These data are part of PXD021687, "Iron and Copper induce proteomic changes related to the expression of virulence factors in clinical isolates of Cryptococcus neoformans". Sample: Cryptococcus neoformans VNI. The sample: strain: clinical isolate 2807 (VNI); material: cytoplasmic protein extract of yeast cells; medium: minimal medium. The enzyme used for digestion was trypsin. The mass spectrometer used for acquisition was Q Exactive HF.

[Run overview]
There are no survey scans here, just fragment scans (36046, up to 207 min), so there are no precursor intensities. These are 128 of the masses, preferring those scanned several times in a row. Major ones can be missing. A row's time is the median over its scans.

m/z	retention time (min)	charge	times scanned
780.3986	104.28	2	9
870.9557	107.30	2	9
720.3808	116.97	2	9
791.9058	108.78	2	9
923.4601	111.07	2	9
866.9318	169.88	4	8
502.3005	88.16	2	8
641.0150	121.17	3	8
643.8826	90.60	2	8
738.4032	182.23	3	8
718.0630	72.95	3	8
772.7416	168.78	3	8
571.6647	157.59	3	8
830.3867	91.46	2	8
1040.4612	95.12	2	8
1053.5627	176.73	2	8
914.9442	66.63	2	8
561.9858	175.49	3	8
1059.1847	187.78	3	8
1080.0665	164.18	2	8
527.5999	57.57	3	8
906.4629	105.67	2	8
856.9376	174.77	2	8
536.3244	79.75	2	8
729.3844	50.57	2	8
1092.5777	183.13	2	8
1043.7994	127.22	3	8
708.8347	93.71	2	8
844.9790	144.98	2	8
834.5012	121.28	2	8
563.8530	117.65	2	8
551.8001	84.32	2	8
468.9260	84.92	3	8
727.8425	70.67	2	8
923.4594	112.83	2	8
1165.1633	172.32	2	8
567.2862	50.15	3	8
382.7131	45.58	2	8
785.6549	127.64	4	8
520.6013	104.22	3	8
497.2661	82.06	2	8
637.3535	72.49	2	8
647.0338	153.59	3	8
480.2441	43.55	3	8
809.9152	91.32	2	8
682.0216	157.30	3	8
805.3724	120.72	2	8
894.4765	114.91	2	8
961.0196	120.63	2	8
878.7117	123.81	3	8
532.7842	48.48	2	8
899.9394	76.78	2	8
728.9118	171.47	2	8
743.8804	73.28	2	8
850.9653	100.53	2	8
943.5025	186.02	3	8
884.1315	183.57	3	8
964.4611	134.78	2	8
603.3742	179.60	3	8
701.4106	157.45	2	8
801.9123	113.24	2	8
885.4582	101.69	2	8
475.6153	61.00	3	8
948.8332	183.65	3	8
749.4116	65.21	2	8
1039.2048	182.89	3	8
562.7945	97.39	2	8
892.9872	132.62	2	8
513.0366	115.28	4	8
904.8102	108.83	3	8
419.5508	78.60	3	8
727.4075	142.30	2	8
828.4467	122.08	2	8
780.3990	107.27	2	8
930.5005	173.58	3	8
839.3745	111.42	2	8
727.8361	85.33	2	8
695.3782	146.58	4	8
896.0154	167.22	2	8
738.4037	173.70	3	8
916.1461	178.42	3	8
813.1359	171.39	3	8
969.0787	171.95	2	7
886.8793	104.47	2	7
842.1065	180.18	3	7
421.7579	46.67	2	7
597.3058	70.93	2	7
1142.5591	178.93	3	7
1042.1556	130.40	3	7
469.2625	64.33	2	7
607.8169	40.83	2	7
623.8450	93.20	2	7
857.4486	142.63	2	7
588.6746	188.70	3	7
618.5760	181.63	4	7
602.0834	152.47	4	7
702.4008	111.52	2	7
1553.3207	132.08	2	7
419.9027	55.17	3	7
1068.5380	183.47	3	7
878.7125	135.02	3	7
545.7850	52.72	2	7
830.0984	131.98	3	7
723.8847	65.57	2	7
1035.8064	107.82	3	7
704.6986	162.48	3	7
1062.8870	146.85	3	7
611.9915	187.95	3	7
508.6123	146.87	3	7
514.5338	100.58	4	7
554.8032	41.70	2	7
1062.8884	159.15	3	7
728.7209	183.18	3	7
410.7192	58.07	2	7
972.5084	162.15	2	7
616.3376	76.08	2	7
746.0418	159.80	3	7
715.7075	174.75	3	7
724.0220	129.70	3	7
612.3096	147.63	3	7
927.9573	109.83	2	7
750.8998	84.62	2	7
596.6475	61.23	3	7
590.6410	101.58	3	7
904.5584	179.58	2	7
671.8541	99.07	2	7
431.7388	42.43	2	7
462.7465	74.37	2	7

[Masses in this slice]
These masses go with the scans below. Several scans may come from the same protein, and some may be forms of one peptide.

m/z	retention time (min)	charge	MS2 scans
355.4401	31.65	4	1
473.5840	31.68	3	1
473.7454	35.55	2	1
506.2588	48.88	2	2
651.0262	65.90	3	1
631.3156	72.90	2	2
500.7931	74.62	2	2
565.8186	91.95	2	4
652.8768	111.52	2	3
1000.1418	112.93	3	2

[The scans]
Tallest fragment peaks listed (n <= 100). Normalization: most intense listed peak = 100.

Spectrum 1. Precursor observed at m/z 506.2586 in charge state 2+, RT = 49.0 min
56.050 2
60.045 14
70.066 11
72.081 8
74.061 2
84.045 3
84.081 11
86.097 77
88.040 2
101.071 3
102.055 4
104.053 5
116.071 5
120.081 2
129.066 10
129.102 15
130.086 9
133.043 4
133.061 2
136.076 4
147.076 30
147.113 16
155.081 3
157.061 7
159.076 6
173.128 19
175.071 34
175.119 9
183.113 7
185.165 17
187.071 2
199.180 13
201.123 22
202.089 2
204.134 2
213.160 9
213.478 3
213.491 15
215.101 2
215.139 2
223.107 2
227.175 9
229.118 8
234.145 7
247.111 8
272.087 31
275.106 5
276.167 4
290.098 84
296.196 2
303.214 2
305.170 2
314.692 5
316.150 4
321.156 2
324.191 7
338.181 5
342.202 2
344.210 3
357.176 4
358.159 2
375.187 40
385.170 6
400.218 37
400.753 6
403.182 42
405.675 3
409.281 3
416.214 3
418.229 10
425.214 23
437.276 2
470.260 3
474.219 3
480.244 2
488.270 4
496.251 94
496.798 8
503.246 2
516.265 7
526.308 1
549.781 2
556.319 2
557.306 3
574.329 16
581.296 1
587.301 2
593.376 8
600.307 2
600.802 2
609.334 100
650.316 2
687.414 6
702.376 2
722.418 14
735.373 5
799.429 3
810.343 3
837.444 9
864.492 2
Fragment assignments: 609.334 -> y5+ | 496.251 -> y4+ | 290.098 -> b3+ | 86.097 -> imm(L/I) | 403.182 -> b4+ | 375.187 -> a4+ | 175.071 -> b2+ | 272.087 -> b3-H2O+ | 147.076 -> a2+ | 425.214 -> y3+ | 722.418 -> y6+ | 60.045 -> a1+ | 199.180 -> int. II-CO | 227.175 -> int. II | 837.444 -> y7+ | 175.119 -> y1+ | 229.118 -> int. DI | 516.265 -> b5+ | 157.061 -> b2-H2O+ | 385.170 -> b4-H2O+ | 159.076 -> int. AS | 338.181 -> y2+ | 488.270 -> a5+ | 316.150 -> int. SDI | 136.076 -> imm(Y) | 88.040 -> imm(D) | 342.202 -> int. DII | 321.156 -> y2-NH3+ | 587.301 -> b6+ | 305.170 -> y5++
Best candidate: SSDIIASYR [99%]
Another precursor seems to contribute: SIC[+57.0215]FSPDGK, 2+, precursor 505.73. Ions: 147.113 -> y1+ | 201.123 -> b2+ | 204.134 -> y2+ | 416.214 -> y4+ | 503.246 -> y5+ | 650.316 -> y6+ | 810.343 -> y7+

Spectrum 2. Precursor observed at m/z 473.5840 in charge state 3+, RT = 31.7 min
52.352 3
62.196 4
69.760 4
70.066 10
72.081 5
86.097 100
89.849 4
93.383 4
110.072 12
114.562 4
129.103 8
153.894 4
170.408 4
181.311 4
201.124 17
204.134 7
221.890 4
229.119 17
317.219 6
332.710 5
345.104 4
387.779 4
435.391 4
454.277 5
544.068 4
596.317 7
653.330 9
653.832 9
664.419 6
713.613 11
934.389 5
Fragment assignments: 86.097 -> imm(L/I) | 201.124 -> a2+ | 229.119 -> b2+ | 110.072 -> imm(H) | 70.066 -> imm(P) | 653.832 -> y12++ M+1 | 653.330 -> y12++ | 129.103 -> y1-H2O+ | 204.134 -> y2+ | 317.219 -> y3+ | 664.419 -> y6+ | 454.277 -> y4+ | 332.710 -> y6++
Best candidate: LDNSHSTPLHLGK [99%]

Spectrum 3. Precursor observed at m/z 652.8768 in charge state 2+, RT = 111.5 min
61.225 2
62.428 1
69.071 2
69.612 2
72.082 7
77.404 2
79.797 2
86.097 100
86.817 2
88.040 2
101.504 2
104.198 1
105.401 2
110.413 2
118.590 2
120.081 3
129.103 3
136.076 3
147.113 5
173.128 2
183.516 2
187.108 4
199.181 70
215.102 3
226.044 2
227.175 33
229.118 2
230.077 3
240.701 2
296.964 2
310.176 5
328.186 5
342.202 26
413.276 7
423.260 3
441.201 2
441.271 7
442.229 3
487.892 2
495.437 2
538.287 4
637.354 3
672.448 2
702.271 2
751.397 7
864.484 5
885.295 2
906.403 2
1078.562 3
Fragment assignments: 86.097 -> imm(L/I) | 199.181 -> a2+ | 227.175 -> b2+ | 342.202 -> b3+ | 751.397 -> y6+ | 441.271 -> b4+ | 413.276 -> a4+ | 72.082 -> imm(V) | 328.186 -> int. LDV | 864.484 -> y7+ | 147.113 -> y1+ | 310.176 -> y2+ | 538.287 -> y4+ | 187.108 -> int. DV-CO | 442.229 -> int. DVLN | 637.354 -> y5+ | 215.102 -> int. DV | 423.260 -> y3+ | 136.076 -> imm(Y) | 129.103 -> y1-H2O+ | 88.040 -> imm(D) | 229.118 -> int. LD
Best candidate: ILDVLNVDLYK [99%]

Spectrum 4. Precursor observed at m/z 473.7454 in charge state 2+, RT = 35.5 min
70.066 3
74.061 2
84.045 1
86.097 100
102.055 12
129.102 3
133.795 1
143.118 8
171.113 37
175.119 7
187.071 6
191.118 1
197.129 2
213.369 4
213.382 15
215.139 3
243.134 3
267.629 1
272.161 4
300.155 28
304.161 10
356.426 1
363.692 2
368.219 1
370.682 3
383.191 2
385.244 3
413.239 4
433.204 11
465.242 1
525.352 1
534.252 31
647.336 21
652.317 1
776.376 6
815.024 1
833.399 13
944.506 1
Fragment assignments: 86.097 -> imm(L/I) | 171.113 -> b2+ | 534.252 -> y4+ | 300.155 -> b3+ | 647.336 -> y5+ | 833.399 -> y7+ | 102.055 -> imm(E) | 433.204 -> y3+ | 304.161 -> y2+ | 143.118 -> a2+ | 175.119 -> y1+ | 776.376 -> y6+ | 187.071 -> int. GE | 272.161 -> a3+ | 413.239 -> b4+ | 385.244 -> a4+ | 215.139 -> int. LT | 243.134 -> int. EL | 197.129 -> int. LT-H2O | 74.061 -> imm(T) | 267.629 -> y4++ | 84.045 -> imm(E-H2O)
Best candidate: LGELTEER [99%]

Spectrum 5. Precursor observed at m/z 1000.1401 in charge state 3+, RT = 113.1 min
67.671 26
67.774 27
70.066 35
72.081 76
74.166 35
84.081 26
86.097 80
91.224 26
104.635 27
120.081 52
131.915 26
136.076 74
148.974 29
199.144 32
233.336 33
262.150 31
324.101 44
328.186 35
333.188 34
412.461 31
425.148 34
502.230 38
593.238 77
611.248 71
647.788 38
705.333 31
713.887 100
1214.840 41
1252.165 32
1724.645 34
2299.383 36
Fragment assignments: 86.097 -> imm(L/I) | 593.238 -> b5-H2O+ | 72.081 -> imm(V) | 136.076 -> imm(Y) | 611.248 -> b5+ | 120.081 -> imm(F) | 324.101 -> b2+ | 647.788 -> y12++ | 70.066 -> imm(P) | 425.148 -> b3+ | 333.188 -> y3+ | 262.150 -> y2+
Best candidate: YC[+57.0215]TSVPPAVAAGFIQAAYPGDSAENQASR [60%]

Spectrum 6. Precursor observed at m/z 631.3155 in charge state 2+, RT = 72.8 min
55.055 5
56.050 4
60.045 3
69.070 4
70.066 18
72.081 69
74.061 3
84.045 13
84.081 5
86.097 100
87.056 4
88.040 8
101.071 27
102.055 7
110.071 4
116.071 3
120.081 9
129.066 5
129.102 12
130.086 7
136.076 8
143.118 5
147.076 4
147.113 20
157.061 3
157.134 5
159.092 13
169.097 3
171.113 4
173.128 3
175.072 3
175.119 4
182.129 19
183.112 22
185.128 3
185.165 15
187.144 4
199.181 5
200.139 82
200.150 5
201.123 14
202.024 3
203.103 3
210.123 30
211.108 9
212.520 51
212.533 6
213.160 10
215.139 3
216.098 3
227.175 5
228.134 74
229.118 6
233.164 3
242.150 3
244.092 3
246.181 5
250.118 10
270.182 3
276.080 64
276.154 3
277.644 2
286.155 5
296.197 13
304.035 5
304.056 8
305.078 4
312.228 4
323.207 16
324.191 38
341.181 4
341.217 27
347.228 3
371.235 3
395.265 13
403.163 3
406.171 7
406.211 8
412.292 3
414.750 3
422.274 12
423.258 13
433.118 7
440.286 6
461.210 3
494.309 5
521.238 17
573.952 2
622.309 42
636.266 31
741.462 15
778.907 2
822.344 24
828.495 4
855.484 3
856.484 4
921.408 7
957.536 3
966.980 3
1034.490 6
Fragment assignments: 86.097 -> imm(L/I) | 200.139 -> a2+ | 228.134 -> b2+ | 72.081 -> imm(V) | 622.309 -> p-H2O++ | 324.191 -> b3-NH3+ | 636.266 -> y5+ | 210.123 -> b2-H2O+ | 341.217 -> b3+ | 101.071 -> a1+ | 822.344 -> y6+ | 147.113 -> y1+ | 521.238 -> y4+ | 323.207 -> b3-H2O+ | 185.165 -> int. VI-CO | 84.045 -> imm(Q-NH3) | 159.092 -> imm(W) | 423.258 -> b4-NH3+ | 129.102 -> y1-H2O+ | 422.274 -> b4-H2O+ | 213.160 -> int. VI | 211.108 -> b2-NH3+ | 88.040 -> imm(D) | 406.211 -> y3+ | 130.086 -> y1-NH3+ | 921.408 -> y7+ | 440.286 -> b4+ | 1034.490 -> y8+ | 84.081 -> imm(K-NH3) | 246.181 -> y2+ | 286.155 -> int. VW | 312.228 -> int. VIV | 403.163 -> y6-NH3++ | 412.292 -> a4+ | 461.210 -> y7++
Best candidate: QVIVWDDC[+57.0215]VK [99%]

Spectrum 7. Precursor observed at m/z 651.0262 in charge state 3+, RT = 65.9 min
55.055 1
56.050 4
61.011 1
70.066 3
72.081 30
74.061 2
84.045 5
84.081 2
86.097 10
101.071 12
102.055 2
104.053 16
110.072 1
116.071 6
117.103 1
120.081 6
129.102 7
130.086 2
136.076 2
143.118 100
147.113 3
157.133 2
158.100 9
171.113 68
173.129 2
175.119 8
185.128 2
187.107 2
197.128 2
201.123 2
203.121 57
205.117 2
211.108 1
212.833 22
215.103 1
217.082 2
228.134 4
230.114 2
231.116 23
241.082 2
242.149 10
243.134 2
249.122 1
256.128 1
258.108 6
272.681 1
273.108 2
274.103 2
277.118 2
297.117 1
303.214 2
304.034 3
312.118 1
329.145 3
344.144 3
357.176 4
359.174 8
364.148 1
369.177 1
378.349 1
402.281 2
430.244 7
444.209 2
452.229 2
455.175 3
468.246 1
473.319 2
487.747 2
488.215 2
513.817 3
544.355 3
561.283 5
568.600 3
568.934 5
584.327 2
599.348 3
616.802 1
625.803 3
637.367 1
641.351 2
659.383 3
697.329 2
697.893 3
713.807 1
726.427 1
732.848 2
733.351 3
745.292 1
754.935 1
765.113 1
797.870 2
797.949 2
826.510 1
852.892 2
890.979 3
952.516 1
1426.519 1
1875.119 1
Fragment assignments: 143.118 -> a2+ | 171.113 -> b2+ | 72.081 -> imm(V) | 242.149 -> b3+ | 86.097 -> imm(L/I) | 129.102 -> y1-H2O+ | 430.244 -> y3+ | 84.045 -> imm(E-H2O) | 228.134 -> int. LN | 357.176 -> b4+ | 147.113 -> y1+ | 70.066 -> imm(P) | 890.979 -> y16++ | 697.893 -> y12++ | 274.103 -> int. ADS | 201.123 -> int. SL | 74.061 -> y1++ | 102.055 -> imm(E) | 584.327 -> y10++ | 173.129 -> int. SL-CO | 130.086 -> y1-NH3+ | 84.081 -> imm(K-NH3) | 444.209 -> b5+ | 797.949 -> y14++ | 641.351 -> y11++ | 726.427 -> y6+ | 952.516 -> y8+
Best candidate: AVADSLLNSKPEAPKPWK [99%]

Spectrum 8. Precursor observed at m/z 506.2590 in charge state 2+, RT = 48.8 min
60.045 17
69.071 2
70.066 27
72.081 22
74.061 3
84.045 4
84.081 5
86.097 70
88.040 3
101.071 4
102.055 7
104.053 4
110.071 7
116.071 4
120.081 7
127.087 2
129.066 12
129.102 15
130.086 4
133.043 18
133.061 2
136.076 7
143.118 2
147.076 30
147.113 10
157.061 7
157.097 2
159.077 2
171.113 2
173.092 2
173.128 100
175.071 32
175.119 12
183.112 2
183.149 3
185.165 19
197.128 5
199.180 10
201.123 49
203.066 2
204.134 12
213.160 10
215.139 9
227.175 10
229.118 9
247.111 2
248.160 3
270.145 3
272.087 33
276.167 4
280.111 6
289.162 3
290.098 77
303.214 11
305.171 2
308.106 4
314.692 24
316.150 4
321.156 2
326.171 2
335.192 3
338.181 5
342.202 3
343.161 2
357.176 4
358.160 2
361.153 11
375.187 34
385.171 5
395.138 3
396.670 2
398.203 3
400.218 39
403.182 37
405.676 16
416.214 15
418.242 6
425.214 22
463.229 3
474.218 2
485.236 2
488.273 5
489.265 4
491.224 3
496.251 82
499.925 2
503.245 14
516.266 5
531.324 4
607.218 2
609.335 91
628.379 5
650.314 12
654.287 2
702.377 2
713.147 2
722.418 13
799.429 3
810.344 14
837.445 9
Same precursor as scan 1 and at about the same time. The peaks in common include that scan's y1+, y2+, y3+, y4+, y5+, y5++, y6+ and y7+.
Fragment assignments: 609.335 -> y5+ | 496.251 -> y4+ | 290.098 -> b3+ | 86.097 -> imm(L/I) | 403.182 -> b4+ | 375.187 -> a4+ | 272.087 -> b3-H2O+ | 175.071 -> b2+ | 147.076 -> a2+ | 425.214 -> y3+ | 60.045 -> a1+ | 722.418 -> y6+ | 175.119 -> y1+ | 199.180 -> int. II-CO | 227.175 -> int. II | 229.118 -> int. DI | 837.445 -> y7+ | 157.061 -> b2-H2O+ | 136.076 -> imm(Y) | 385.171 -> b4-H2O+ | 516.266 -> b5+ | 488.273 -> a5+ | 338.181 -> y2+ | 316.150 -> int. SDI | 88.040 -> imm(D) | 342.202 -> int. DII | 203.066 -> int. SD | 321.156 -> y2-NH3+ | 159.077 -> int. AS | 305.171 -> y5++
Best candidate: SSDIIASYR [99%]
Another precursor seems to contribute: SIC[+57.0215]FSPDGK, 2+, precursor 505.73. Ions: 147.113 -> y1+ | 201.123 -> b2+ | 204.134 -> y2+ | 361.153 -> b3+ | 416.214 -> y4+ | 503.245 -> y5+ | 650.314 -> y6+ | 810.344 -> y7+

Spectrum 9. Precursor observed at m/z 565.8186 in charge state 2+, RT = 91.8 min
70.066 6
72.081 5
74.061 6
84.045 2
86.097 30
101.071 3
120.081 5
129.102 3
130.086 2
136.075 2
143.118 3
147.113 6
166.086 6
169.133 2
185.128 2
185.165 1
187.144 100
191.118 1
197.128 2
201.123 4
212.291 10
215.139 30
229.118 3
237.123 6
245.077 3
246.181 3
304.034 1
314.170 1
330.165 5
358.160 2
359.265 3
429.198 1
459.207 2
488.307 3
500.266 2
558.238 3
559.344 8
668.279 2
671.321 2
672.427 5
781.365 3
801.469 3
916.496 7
Fragment assignments: 187.144 -> a2+ | 215.139 -> b2+ | 86.097 -> imm(L/I) | 559.344 -> y5+ | 916.496 -> y8+ | 74.061 -> a1+ | 147.113 -> y1+ | 330.165 -> b3+ | 672.427 -> y6+ | 72.081 -> imm(V) | 201.123 -> int. LD-CO | 229.118 -> int. LD | 246.181 -> y2+ | 488.307 -> y4+ | 359.265 -> y3+ | 129.102 -> y1-H2O+ | 245.077 -> int. DE | 801.469 -> y7+ | 459.207 -> b4+ | 130.086 -> y1-NH3+ | 185.128 -> int. LA | 358.160 -> int. LDE | 84.045 -> imm(E-H2O) | 197.128 -> b2-H2O+ | 314.170 -> int. ELA | 429.198 -> int. DELA
Best candidate: TLDELAEIVK [99%]

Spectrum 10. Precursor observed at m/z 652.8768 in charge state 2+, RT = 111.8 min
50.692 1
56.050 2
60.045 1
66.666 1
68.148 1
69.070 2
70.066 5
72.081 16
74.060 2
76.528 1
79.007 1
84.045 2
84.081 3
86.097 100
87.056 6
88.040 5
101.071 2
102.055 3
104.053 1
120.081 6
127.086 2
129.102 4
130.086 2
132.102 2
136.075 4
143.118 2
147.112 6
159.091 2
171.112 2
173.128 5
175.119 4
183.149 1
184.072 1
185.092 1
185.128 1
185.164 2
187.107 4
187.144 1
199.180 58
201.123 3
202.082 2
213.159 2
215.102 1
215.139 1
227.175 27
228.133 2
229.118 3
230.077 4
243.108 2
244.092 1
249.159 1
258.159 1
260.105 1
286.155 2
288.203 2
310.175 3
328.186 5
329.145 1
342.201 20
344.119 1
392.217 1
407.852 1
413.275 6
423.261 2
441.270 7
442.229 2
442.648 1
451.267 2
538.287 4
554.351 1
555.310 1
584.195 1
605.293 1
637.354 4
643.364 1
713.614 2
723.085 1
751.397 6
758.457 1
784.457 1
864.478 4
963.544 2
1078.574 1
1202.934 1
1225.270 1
The same precursor as scan 3 and at about the same time. Shared peaks include that scan's b4+, y1+, y2+, y3+, y4+, y5+, y6+ and y7+.
Fragment assignments: 86.097 -> imm(L/I) | 199.180 -> a2+ | 227.175 -> b2+ | 342.201 -> b3+ | 72.081 -> imm(V) | 441.270 -> b4+ | 413.275 -> a4+ | 87.056 -> imm(N) | 751.397 -> y6+ | 147.112 -> y1+ | 328.186 -> int. LDV | 88.040 -> imm(D) | 136.075 -> imm(Y) | 637.354 -> y5+ | 129.102 -> y1-H2O+ | 864.478 -> y7+ | 187.107 -> int. DV-CO | 538.287 -> y4+ | 229.118 -> int. LD | 201.123 -> int. LD-CO | 310.175 -> y2+ | 84.081 -> imm(K-NH3) | 423.261 -> y3+ | 228.133 -> int. LN | 442.229 -> int. DVLN | 185.164 -> int. VL-CO | 213.159 -> int. VL | 130.086 -> y1-NH3+ | 963.544 -> y8+ | 554.351 -> b5+ | 1078.574 -> y9+ | 329.145 -> int. NVD | 215.102 -> int. DV
Best candidate: ILDVLNVDLYK [99%]

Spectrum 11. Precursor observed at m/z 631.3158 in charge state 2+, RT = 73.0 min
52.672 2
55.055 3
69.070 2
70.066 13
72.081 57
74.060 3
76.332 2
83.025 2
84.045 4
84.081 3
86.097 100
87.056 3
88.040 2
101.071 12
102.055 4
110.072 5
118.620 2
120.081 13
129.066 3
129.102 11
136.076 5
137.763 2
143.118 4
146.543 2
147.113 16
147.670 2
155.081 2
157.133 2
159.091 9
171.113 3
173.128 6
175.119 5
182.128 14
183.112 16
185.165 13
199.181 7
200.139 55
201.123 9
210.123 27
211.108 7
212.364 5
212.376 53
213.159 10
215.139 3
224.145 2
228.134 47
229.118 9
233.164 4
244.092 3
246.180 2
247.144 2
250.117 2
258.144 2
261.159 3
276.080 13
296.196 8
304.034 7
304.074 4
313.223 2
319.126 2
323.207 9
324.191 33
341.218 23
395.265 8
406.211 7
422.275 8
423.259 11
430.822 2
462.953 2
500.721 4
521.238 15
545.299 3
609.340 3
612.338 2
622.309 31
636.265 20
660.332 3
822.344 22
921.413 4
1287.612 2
The same precursor as scan 6 and at about the same time. The peaks in common include that scan's b3+, y1+, y2+, y3+, y4+, y5+, y6+ and y7+.
Fragment assignments: 86.097 -> imm(L/I) | 72.081 -> imm(V) | 200.139 -> a2+ | 228.134 -> b2+ | 324.191 -> b3-NH3+ | 622.309 -> p-H2O++ | 210.123 -> b2-H2O+ | 341.218 -> b3+ | 822.344 -> y6+ | 636.265 -> y5+ | 147.113 -> y1+ | 521.238 -> y4+ | 185.165 -> int. VI-CO | 101.071 -> a1+ | 423.259 -> b4-NH3+ | 129.102 -> y1-H2O+ | 213.159 -> int. VI | 323.207 -> b3-H2O+ | 159.091 -> imm(W) | 422.275 -> b4-H2O+ | 406.211 -> y3+ | 211.108 -> b2-NH3+ | 921.413 -> y7+ | 84.045 -> imm(Q-NH3) | 84.081 -> imm(K-NH3) | 609.340 -> b5-NH3+ | 246.180 -> y2+ | 313.223 -> a3+ | 88.040 -> imm(D)
Best candidate: QVIVWDDC[+57.0215]VK [99%]

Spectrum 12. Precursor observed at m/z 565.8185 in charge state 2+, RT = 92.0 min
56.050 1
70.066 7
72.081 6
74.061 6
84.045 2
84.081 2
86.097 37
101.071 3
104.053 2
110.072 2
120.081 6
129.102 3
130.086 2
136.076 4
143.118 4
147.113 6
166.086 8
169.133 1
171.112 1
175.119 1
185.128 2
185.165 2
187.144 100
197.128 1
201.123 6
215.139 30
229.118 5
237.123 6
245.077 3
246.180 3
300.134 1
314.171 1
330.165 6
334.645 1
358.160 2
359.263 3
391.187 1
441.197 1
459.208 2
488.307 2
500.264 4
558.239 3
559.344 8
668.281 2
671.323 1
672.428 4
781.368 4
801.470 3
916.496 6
The same precursor as scan 9 and at about the same time. Shared peaks include scan 9's y1+, y2+, y3+, y4+, y5+, y6+, y7+ and y8+.
Fragment assignments: 187.144 -> a2+ | 86.097 -> imm(L/I) | 215.139 -> b2+ | 559.344 -> y5+ | 916.496 -> y8+ | 147.113 -> y1+ | 201.123 -> int. LD-CO | 74.061 -> a1+ | 72.081 -> imm(V) | 330.165 -> b3+ | 229.118 -> int. LD | 672.428 -> y6+ | 129.102 -> y1-H2O+ | 245.077 -> int. DE | 801.470 -> y7+ | 359.263 -> y3+ | 246.180 -> y2+ | 459.208 -> b4+ | 488.307 -> y4+ | 358.160 -> int. LDE | 185.128 -> int. LA | 84.045 -> imm(E-H2O) | 130.086 -> y1-NH3+ | 84.081 -> imm(K-NH3) | 314.171 -> int. ELA | 441.197 -> b4-H2O+ | 197.128 -> b2-H2O+
Best candidate: TLDELAEIVK [99%]

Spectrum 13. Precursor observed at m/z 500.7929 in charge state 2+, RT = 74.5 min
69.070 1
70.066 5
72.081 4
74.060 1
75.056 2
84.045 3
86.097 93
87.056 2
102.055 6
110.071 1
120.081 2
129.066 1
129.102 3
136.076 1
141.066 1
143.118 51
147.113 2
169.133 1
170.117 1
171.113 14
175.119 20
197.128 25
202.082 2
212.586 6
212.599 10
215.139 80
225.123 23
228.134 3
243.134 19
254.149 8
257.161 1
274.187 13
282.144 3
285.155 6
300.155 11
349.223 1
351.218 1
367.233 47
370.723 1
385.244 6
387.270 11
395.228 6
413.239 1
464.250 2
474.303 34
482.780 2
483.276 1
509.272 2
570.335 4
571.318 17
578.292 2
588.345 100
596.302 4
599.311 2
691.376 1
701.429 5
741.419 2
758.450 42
Fragment assignments: 588.345 -> y5+ | 86.097 -> imm(L/I) | 215.139 -> a2+ | 143.118 -> int. LG-CO | 758.450 -> y7+ | 474.303 -> y4+ | 225.123 -> b2-H2O+ | 175.119 -> y1+ | 243.134 -> b2+ | 571.318 -> y5-NH3+ | 171.113 -> int. LG | 274.187 -> y2+ | 387.270 -> y3+ | 300.155 -> b3+ | 395.228 -> b4-H2O+ | 102.055 -> a1+ | 285.155 -> int. GIN | 385.244 -> a4+ | 701.429 -> y6+ | 570.335 -> y5-H2O+ | 72.081 -> imm(V) | 596.302 -> b6-H2O+ | 84.045 -> imm(E-H2O) | 228.134 -> int. IN | 282.144 -> b3-H2O+ | 202.082 -> int. NS | 509.272 -> b5-H2O+ | 741.419 -> y7-NH3+ | 87.056 -> imm(N) | 370.723 -> y7-H2O++ | 351.218 -> y6++ | 413.239 -> b4+ | 257.161 -> y2-NH3+
Best candidate: ELGINSLVR [99%]

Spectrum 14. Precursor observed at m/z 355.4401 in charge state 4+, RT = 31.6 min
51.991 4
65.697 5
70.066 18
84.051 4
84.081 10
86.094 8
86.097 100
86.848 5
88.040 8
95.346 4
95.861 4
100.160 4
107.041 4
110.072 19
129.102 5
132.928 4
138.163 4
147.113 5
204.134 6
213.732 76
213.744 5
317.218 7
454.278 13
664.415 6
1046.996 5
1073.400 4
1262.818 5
Same neutral mass as scan 2, in a different charge state and at about the same time. Shared peaks include that scan's y2+, y3+, y4+ and y6+.
Fragment assignments: 86.097 -> imm(L/I) | 110.072 -> imm(H) | 70.066 -> imm(P) | 454.278 -> y4+ | 84.081 -> imm(K-NH3) | 88.040 -> imm(D) | 317.218 -> y3+ | 664.415 -> y6+ | 204.134 -> y2+ | 129.102 -> y1-H2O+ | 147.113 -> y1+
Best candidate: LDNSHSTPLHLGK [90%]

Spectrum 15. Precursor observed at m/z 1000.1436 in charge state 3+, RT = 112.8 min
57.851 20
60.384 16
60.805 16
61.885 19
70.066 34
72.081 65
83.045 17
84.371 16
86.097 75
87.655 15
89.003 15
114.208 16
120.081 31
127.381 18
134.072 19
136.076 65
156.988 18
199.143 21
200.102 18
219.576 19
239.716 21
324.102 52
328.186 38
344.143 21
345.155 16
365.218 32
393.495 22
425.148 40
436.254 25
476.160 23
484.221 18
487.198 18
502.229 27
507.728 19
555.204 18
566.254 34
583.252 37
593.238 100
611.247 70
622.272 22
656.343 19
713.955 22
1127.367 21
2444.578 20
Fragment assignments: 593.238 -> b5-H2O+ | 86.097 -> imm(L/I) | 611.247 -> b5+ | 72.081 -> imm(V) | 136.076 -> imm(Y) | 324.102 -> b2+ | 425.148 -> b3+ | 583.252 -> a5+ | 70.066 -> imm(P) | 566.254 -> y11++ | 365.218 -> int. VPPA | 120.081 -> imm(F) | 436.254 -> int. PPAVA | 200.102 -> int. QA
Best candidate: YC[+57.0215]TSVPPAVAAGFIQAAYPGDSAENQASR [60%]

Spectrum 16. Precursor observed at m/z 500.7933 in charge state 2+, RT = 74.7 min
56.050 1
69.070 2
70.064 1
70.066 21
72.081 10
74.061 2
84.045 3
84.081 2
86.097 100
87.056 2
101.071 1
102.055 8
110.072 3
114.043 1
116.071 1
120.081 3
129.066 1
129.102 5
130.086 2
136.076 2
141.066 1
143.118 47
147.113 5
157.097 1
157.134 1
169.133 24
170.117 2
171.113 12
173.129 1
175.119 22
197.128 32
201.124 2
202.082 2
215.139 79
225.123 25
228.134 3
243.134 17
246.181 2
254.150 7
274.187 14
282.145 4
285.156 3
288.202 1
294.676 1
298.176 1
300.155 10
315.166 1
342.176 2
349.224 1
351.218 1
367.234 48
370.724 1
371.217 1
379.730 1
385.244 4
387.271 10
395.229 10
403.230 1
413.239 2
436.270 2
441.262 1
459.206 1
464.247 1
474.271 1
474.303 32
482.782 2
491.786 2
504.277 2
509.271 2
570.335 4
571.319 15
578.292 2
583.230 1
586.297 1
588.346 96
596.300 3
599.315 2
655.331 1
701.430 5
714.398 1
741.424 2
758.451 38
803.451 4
The same precursor as scan 13 and at about the same time. Recurring here: that scan's y1+, y2+, y3+, y4+, y5+, y6+, y6++ and y7+.
Fragment assignments: 86.097 -> imm(L/I) | 588.346 -> y5+ | 215.139 -> a2+ | 143.118 -> int. LG-CO | 758.451 -> y7+ | 474.303 -> y4+ | 225.123 -> b2-H2O+ | 175.119 -> y1+ | 243.134 -> b2+ | 571.319 -> y5-NH3+ | 274.187 -> y2+ | 171.113 -> int. LG | 395.229 -> b4-H2O+ | 387.271 -> y3+ | 72.081 -> imm(V) | 300.155 -> b3+ | 102.055 -> a1+ | 701.430 -> y6+ | 385.244 -> a4+ | 282.145 -> b3-H2O+ | 570.335 -> y5-H2O+ | 285.156 -> int. GIN | 84.045 -> imm(E-H2O) | 596.300 -> b6-H2O+ | 228.134 -> int. IN | 201.124 -> int. SL | 202.082 -> int. NS | 509.271 -> b5-H2O+ | 87.056 -> imm(N) | 436.270 -> y8++ | 741.424 -> y7-NH3+ | 413.239 -> b4+ | 491.786 -> p-H2O++ | 370.724 -> y7-H2O++ | 294.676 -> y5++ | 315.166 -> int. INS | 379.730 -> y7++ | 351.218 -> y6++ | 173.129 -> int. SL-CO | 371.217 -> y7-NH3++
Best candidate: ELGINSLVR [99%]

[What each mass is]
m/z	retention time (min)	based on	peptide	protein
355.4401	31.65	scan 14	LDNSHSTPLHLGK	Glycogen debranching enzyme (J9VS96)
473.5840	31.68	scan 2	LDNSHSTPLHLGK	Glycogen debranching enzyme (J9VS96)
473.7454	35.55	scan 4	LGELTEER	Glycogen debranching enzyme (J9VS96)
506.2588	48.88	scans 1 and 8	SSDIIASYR	Glycogen debranching enzyme (J9VS96)
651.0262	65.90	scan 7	AVADSLLNSKPEAPKPWK	Glycogen debranching enzyme (J9VS96)
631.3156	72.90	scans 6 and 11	QVIVWDDC[+57.0215]VK	Glycogen debranching enzyme (J9VS96)
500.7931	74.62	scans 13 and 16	ELGINSLVR	Glycogen debranching enzyme (J9VS96)
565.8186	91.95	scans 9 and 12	TLDELAEIVK	Glycogen debranching enzyme (J9VS96)
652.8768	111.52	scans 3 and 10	ILDVLNVDLYK	Glycogen debranching enzyme (J9VS96)
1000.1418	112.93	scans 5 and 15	YC[+57.0215]TSVPPAVAAGFIQAAYPGDSAENQASR (uncertain)	Glycogen debranching enzyme (J9VS96), if the peptide is right

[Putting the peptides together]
- Scans 1, 2, 3, 4, 6, 7, 8, 9, 10, 11, 12, 13, 14 and 16: 8 peptides of Glycogen debranching enzyme (CNAG_04879, J9VS96). These scans cover residues 386-403, 411-429, 467-477, 506-513, 566-575, 608-620 and 653-661 of its 1593 residues. Scans 5 and 15 may belong here too.